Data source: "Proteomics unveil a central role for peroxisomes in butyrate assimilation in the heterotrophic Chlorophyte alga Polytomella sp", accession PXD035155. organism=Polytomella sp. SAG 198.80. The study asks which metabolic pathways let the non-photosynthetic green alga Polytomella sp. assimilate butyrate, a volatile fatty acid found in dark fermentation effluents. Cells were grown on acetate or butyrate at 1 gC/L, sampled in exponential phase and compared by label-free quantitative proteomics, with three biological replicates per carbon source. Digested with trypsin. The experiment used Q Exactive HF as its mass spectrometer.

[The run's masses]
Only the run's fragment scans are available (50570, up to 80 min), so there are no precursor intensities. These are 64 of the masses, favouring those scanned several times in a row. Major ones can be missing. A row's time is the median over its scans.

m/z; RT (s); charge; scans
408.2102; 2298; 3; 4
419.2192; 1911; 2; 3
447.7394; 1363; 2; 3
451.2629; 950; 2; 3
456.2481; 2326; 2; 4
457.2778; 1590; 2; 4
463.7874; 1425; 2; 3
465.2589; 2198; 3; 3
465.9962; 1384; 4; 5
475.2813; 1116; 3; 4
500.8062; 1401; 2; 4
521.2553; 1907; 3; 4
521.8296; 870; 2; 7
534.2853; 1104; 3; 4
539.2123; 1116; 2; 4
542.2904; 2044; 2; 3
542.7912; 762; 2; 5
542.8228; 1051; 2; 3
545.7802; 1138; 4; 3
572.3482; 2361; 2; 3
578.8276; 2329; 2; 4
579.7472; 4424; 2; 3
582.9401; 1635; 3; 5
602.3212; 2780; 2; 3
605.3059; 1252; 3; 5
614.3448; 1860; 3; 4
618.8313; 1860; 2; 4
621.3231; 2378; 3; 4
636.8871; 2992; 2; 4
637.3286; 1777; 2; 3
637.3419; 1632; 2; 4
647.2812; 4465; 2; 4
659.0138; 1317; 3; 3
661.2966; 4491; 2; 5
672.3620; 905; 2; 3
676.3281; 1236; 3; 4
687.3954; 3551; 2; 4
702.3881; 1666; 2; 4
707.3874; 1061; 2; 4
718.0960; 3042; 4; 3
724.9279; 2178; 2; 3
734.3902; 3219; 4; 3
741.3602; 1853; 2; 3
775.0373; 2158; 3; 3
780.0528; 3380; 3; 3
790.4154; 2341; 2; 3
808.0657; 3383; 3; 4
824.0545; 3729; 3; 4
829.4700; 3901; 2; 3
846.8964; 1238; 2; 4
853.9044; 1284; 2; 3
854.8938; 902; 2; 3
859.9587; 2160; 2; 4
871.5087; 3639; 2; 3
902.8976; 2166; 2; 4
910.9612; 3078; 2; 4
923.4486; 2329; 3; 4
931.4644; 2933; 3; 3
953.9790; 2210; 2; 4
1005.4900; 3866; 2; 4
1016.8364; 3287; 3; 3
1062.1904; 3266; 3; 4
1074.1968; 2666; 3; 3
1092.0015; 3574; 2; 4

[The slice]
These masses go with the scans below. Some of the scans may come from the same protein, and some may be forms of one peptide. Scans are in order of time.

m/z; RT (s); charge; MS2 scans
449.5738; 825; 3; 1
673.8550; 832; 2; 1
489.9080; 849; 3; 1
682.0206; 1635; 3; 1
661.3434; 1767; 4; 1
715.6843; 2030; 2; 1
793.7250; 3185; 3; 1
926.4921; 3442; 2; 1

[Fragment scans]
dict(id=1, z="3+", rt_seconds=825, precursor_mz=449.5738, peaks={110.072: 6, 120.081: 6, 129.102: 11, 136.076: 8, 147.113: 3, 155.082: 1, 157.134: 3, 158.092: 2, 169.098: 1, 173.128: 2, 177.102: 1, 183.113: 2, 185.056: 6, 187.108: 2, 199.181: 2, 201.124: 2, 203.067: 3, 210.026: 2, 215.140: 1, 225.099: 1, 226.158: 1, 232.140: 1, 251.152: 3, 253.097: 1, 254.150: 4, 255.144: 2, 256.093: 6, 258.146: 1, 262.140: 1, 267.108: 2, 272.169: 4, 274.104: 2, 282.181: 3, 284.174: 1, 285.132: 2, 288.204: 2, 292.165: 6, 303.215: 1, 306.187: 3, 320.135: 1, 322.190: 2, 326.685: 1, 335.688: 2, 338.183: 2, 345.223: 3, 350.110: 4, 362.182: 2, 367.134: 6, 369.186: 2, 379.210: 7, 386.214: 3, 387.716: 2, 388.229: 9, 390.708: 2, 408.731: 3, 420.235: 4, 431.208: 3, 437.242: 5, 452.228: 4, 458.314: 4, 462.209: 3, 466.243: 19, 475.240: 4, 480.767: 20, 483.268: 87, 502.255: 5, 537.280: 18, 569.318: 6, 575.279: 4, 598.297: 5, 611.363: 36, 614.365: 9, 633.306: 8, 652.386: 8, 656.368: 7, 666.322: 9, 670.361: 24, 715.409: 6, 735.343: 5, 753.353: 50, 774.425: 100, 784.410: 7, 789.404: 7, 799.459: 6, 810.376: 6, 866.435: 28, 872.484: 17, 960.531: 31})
Peptide: DSALSVYKPNPR (prob. 99%)
Source protein: ATP phosphoribosyltransferase (PPAR00522_LOCUS22255, A0A7S0VXH2, Polytomella parva)
Marked peaks: 136.076 imm Y | 158.092 y1-NH3 | 169.098 internal SV-H2O | 173.128 internal LS-CO | 183.113 internal LS-H2O | 185.056 b2-H2O | 187.108 internal SV | 201.124 internal LS | 203.067 b2 | 255.144 y2-NH3 | 256.093 b3-H2O | 272.169 y2 | 274.104 b3 | 292.165 internal YK | 306.187 y5 2+ | 369.186 y3-NH3 | 386.214 y3 | 387.716 y6 2+ | 466.243 y4-NH3 | 480.767 y8 2+ | 483.268 y4 | 611.363 y5 | 774.425 y6 | 960.531 y8
Probable co-eluting peptide: LDNHISEASGFR (3+), giving 322.190 y2 | 379.210 y3 | 537.280 y5 | 666.322 y6 | 753.353 y7 | 866.435 y8

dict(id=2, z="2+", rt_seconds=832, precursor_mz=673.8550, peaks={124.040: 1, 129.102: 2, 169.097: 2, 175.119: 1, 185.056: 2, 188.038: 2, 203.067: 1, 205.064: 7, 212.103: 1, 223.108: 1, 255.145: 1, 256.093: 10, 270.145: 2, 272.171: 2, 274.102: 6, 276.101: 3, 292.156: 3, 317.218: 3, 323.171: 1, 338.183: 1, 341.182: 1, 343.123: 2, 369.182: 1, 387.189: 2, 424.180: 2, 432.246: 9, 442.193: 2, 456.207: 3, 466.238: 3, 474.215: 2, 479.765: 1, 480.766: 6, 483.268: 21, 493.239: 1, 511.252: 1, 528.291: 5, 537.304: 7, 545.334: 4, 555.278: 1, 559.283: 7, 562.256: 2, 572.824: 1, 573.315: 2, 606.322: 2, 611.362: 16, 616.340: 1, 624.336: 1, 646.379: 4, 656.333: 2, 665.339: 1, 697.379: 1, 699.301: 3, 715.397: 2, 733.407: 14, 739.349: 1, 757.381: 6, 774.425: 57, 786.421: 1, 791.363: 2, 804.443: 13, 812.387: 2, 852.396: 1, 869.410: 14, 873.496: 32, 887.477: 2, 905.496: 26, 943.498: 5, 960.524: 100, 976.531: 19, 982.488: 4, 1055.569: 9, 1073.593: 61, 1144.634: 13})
The same neutral mass as scan 1, in a different charge state and at about the same time. The peaks in common include that scan's b2, b3, y2, y4, y5, y6, y8 and y8 2+.
Peptide: DSALSVYKPNPR (prob. 99%)
Source protein: ATP phosphoribosyltransferase (PPAR00522_LOCUS22255, A0A7S0VXH2, Polytomella parva)
Marked peaks: 175.119 y1 | 185.056 b2-H2O | 203.067 b2 | 212.103 internal PN | 255.145 y2-NH3 | 256.093 b3-H2O | 272.171 y2 | 274.102 b3 | 369.182 b4-H2O | 387.189 b4 | 456.207 b5-H2O | 466.238 y4-NH3 | 474.215 b5 | 480.766 y8 2+ | 483.268 y4 | 537.304 y9 2+ | 555.278 b6-H2O | 572.824 y10 2+ | 611.362 y5 | 616.340 y11 2+ | 665.339 precursor-NH3 2+ | 774.425 y6 | 873.496 y7 | 943.498 b9-H2O | 960.524 y8 | 1073.593 y9 | 1144.634 y10

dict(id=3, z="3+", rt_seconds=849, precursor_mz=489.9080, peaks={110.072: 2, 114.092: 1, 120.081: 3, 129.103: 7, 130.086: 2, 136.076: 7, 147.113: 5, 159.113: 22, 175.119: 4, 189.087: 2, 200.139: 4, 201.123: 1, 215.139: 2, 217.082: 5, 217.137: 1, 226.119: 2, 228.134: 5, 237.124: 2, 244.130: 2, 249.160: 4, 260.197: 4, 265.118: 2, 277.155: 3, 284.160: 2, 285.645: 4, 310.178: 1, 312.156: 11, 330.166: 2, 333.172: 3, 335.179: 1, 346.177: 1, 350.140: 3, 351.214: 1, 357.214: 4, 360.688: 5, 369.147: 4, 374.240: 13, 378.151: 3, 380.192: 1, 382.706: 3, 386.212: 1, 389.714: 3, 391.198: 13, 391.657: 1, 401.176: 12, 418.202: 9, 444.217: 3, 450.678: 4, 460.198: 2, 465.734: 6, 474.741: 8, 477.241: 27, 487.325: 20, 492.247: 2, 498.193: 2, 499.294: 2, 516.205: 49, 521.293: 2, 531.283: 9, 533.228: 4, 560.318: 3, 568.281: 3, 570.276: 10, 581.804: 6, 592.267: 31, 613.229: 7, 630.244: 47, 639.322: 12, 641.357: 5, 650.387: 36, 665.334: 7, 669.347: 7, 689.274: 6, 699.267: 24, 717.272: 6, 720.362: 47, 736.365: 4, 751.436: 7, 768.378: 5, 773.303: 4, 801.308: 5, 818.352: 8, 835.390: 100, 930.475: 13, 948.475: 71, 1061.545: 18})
Peptide: REDDNSTYINIK (prob. 99%)
Source protein: ATP phosphoribosyltransferase (PPAR00522_LOCUS22255, A0A7S0VXH2, Polytomella parva)
Marked peaks: 129.103 y1-H2O | 130.086 y1-NH3 | 136.076 imm Y | 147.113 y1 | 260.197 y2 | 350.140 b6-H2O 2+ | 357.214 y3-NH3 | 374.240 y3 | 391.198 internal YIN | 401.176 b3 | 487.325 y4 | 492.247 internal TYIN | 498.193 b4-H2O | 516.205 b4 | 630.244 b5 | 650.387 y5 | 699.267 b6-H2O | 751.436 y6 | 801.308 b7-NH3
Probable co-eluting peptide: SVDTLLDKDSNTR (3+), giving 175.119 y1 | 477.241 y4 | 592.267 y5 | 720.362 y6 | 835.390 y7 | 948.475 y8

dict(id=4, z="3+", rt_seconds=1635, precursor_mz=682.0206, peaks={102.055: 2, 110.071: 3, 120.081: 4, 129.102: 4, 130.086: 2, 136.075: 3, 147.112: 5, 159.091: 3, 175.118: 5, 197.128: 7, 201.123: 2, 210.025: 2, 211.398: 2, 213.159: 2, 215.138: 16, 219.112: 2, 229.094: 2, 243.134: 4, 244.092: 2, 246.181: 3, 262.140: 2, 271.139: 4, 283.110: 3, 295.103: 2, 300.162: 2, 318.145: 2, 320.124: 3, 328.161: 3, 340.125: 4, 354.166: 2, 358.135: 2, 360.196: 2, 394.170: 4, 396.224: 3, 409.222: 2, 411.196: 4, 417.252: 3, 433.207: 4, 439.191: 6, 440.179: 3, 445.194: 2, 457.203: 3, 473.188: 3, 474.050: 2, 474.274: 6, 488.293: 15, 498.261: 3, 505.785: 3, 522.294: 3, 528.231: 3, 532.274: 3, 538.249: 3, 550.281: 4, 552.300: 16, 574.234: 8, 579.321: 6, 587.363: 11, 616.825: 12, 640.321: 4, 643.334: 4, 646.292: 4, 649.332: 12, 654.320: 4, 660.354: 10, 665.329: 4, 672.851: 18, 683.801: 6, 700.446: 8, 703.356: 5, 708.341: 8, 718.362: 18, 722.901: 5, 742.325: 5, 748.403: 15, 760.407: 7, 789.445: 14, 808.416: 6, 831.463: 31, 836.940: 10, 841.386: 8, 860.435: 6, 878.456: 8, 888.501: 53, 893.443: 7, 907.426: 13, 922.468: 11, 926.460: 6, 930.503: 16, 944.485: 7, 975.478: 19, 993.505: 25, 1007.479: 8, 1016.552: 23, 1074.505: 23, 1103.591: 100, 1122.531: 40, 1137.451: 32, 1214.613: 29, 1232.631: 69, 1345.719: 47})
Peptide: EIEGGNVLESQGMLVANRK (prob. 99%)
Source protein: ATP phosphoribosyltransferase (PPAR00522_LOCUS22255, A0A7S0VXH2, Polytomella parva)
Marked peaks: 102.055 a1 | 129.102 y1-H2O | 130.086 y1-NH3 | 147.112 y1 | 213.159 internal VL | 215.138 a2 | 229.094 internal GGN | 243.134 b2 | 244.092 internal EGG | 271.139 internal GNV | 328.161 internal GGNV | 354.166 b3-H2O | 358.135 internal EGGN | 417.252 y3 | 488.293 y4 | 552.300 y10 2+ | 587.363 y5 | 616.825 y11 2+ | 700.446 y6 | 722.901 y13 2+ | 836.940 y16 2+ | 888.501 y8 | 1016.552 y9 | 1103.591 y10 | 1214.613 y11-H2O | 1232.631 y11 | 1345.719 y12

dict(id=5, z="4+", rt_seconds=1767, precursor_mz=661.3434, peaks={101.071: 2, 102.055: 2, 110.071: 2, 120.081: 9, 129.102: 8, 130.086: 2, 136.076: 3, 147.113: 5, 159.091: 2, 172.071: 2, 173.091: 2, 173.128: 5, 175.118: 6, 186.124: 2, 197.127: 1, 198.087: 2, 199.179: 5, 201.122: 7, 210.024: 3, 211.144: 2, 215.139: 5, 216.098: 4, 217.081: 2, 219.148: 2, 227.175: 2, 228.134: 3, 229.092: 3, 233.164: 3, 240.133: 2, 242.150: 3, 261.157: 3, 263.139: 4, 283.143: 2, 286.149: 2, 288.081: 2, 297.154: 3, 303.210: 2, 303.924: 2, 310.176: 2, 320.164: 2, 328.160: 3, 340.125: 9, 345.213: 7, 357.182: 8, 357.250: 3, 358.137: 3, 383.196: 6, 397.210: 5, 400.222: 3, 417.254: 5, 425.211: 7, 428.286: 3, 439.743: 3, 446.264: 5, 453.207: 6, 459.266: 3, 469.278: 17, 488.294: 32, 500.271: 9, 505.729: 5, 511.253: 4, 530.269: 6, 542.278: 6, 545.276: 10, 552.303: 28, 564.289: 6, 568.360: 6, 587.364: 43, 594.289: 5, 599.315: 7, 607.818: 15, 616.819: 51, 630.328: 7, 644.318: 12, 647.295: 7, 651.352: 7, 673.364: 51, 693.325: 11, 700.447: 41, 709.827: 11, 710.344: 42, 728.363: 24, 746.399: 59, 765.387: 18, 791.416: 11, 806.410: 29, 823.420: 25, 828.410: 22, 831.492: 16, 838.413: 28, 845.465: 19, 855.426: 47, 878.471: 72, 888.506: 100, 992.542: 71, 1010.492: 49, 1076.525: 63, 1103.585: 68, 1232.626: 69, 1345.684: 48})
Compared with scan 4, this peptide measures about 598.30 Da heavier. Recurring here: that scan's y4, y5, y6, y8, y10, y10 2+, y11 and y11 2+.
Peptide: ENNLKEIEGGNVLESQGMLVANRK (prob. 99%)
Source protein: ATP phosphoribosyltransferase (PPAR00522_LOCUS22255, A0A7S0VXH2, Polytomella parva)
Marked peaks: 101.071 imm Q | 102.055 a1 | 129.102 y1-H2O | 130.086 y1-NH3 | 147.113 y1 | 172.071 internal GN | 216.098 a2 | 217.081 internal ES | 228.134 internal NL | 229.092 internal NN | 303.210 y2 | 328.160 internal GGNV | 340.125 b3-H2O | 358.137 b3 | 417.254 y3 | 453.207 b4-H2O | 488.294 y4 | 500.271 y9-NH3 2+ | 552.303 y10 2+ | 587.364 y5 | 599.315 b5 | 607.818 y11-H2O 2+ | 616.819 y11 2+ | 673.364 y12 2+ | 700.447 y6 | 710.344 b6-H2O | 728.363 b6 | 823.420 b7-H2O | 831.492 y7 | 888.506 y8 | 1010.492 b9-NH3 | 1103.585 y10 | 1232.626 y11

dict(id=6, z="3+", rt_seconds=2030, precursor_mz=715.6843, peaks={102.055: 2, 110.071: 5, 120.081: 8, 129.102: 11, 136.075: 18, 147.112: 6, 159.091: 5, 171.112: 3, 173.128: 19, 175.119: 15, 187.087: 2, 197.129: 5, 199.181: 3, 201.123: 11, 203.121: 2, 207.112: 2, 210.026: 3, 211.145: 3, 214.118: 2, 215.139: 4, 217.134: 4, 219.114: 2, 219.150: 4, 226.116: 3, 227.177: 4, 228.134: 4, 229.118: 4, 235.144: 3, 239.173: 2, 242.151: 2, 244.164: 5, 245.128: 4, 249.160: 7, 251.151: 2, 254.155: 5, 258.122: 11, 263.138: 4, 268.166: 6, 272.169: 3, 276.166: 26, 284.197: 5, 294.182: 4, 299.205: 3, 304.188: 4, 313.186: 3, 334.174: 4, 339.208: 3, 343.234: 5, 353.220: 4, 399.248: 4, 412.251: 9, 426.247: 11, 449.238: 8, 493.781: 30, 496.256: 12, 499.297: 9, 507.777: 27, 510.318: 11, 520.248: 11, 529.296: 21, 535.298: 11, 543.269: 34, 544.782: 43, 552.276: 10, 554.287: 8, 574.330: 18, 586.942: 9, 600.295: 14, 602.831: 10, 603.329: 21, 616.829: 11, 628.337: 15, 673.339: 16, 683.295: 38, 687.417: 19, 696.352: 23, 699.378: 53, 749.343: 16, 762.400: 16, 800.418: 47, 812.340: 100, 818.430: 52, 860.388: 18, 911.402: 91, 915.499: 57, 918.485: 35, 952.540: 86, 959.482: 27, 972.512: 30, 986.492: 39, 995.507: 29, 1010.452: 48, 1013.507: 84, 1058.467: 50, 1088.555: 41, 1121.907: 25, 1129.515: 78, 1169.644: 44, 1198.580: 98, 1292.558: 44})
Peptide: SLEDLKNM(+15.99)PDWTAENPLR (prob. 85%)
Source protein: ATP phosphoribosyltransferase (PPAR00522_LOCUS22255, A0A7S0VXH2, Polytomella parva)
Marked peaks: 102.055 imm E | 159.091 imm W | 173.128 a2 | 175.119 y1 | 201.123 b2 | 499.297 y4 | 628.337 y5 | 699.378 y6 | 800.418 b7 | 986.492 y8 | 1198.580 y10

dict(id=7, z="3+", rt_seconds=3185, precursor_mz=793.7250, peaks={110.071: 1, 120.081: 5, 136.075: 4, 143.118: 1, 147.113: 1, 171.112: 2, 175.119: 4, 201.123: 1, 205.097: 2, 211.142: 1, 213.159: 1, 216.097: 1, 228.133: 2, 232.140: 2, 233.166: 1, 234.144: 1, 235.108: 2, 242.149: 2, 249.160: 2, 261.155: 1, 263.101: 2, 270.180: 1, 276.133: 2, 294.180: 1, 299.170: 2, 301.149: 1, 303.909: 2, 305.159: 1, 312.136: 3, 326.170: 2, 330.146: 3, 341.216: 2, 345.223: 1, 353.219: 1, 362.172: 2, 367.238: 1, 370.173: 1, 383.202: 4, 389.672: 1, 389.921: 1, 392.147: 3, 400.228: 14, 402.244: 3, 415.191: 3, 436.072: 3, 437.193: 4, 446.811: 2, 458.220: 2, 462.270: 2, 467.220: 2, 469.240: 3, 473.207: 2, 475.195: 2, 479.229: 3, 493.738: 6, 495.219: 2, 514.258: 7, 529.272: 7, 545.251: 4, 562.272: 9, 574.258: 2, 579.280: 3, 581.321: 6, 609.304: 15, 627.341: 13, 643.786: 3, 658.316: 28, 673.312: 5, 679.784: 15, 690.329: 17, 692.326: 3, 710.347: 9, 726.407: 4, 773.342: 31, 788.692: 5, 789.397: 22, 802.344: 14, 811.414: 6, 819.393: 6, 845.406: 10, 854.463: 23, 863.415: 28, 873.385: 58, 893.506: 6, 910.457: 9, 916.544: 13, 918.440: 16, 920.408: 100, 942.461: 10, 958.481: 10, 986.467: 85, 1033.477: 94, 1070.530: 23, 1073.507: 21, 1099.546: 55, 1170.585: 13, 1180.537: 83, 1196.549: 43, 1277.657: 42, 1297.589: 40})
Peptide: VGGSNVLVQPMTYIFDEEPQR (prob. 99%)
Source protein: ATP phosphoribosyltransferase (PPAR00522_LOCUS22255, A0A7S0VXH2, Polytomella parva)
Marked peaks: 120.081 imm F | 136.075 imm Y | 175.119 y1 | 301.149 b4 | 312.136 internal PMT-H2O | 330.146 internal PMT | 341.216 internal LVQ | 383.202 y3-NH3 | 400.228 y3 | 415.191 b5 | 514.258 b6 | 529.272 y4 | 627.341 b7 | 658.316 y5 | 726.407 b8 | 773.342 y6 | 854.463 b9 | 920.408 y7 | 1033.477 y8 | 1196.549 y9 | 1297.589 y10

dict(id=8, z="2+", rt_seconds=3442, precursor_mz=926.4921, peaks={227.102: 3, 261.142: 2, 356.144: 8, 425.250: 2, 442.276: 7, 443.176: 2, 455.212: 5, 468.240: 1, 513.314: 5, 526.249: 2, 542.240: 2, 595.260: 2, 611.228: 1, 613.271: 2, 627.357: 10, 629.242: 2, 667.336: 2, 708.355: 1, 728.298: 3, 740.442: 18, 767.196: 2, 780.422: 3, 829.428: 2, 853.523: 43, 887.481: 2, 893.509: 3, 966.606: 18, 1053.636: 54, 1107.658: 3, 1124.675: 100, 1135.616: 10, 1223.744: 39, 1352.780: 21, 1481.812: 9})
Peptide: GESPEEVASILLNAPGLR (prob. 99%)
Source protein: ATP phosphoribosyltransferase (PPAR00522_LOCUS22255, A0A7S0VXH2, Polytomella parva)
Marked peaks: 227.102 internal PE | 356.144 internal PEE | 425.250 y4-NH3 | 442.276 y4 | 443.176 internal ESPE | 455.212 internal PEEV | 513.314 y5 | 526.249 internal PEEVA | 611.228 b6-H2O | 627.357 y6 | 629.242 b6 | 728.298 b7 | 740.442 y7 | 853.523 y8 | 966.606 y9 | 1053.636 y10 | 1107.658 y11-NH3 | 1124.675 y11 | 1223.744 y12 | 1352.780 y13 | 1481.812 y14

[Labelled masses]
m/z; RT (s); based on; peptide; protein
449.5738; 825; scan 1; DSALSVYKPNPR; ATP phosphoribosyltransferase (A0A7S0VXH2)
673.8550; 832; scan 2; DSALSVYKPNPR; ATP phosphoribosyltransferase (A0A7S0VXH2)
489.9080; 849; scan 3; REDDNSTYINIK; ATP phosphoribosyltransferase (A0A7S0VXH2)
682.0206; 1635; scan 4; EIEGGNVLESQGMLVANRK; ATP phosphoribosyltransferase (A0A7S0VXH2)
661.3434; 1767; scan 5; ENNLKEIEGGNVLESQGMLVANRK; ATP phosphoribosyltransferase (A0A7S0VXH2)
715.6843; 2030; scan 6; SLEDLKNM(+15.99)PDWTAENPLR; ATP phosphoribosyltransferase (A0A7S0VXH2)
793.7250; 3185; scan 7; VGGSNVLVQPMTYIFDEEPQR; ATP phosphoribosyltransferase (A0A7S0VXH2)
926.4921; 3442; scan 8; GESPEEVASILLNAPGLR; ATP phosphoribosyltransferase (A0A7S0VXH2)

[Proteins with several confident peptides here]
- Scans 1, 2, 3, 4, 5, 6, 7 and 8: 7 peptides of ATP phosphoribosyltransferase (PPAR00522_LOCUS22255, A0A7S0VXH2, Polytomella parva). These scans cover residues 37-48, 75-86, 166-183, 237-260, 297-314 and 370-390 of its 408 residues.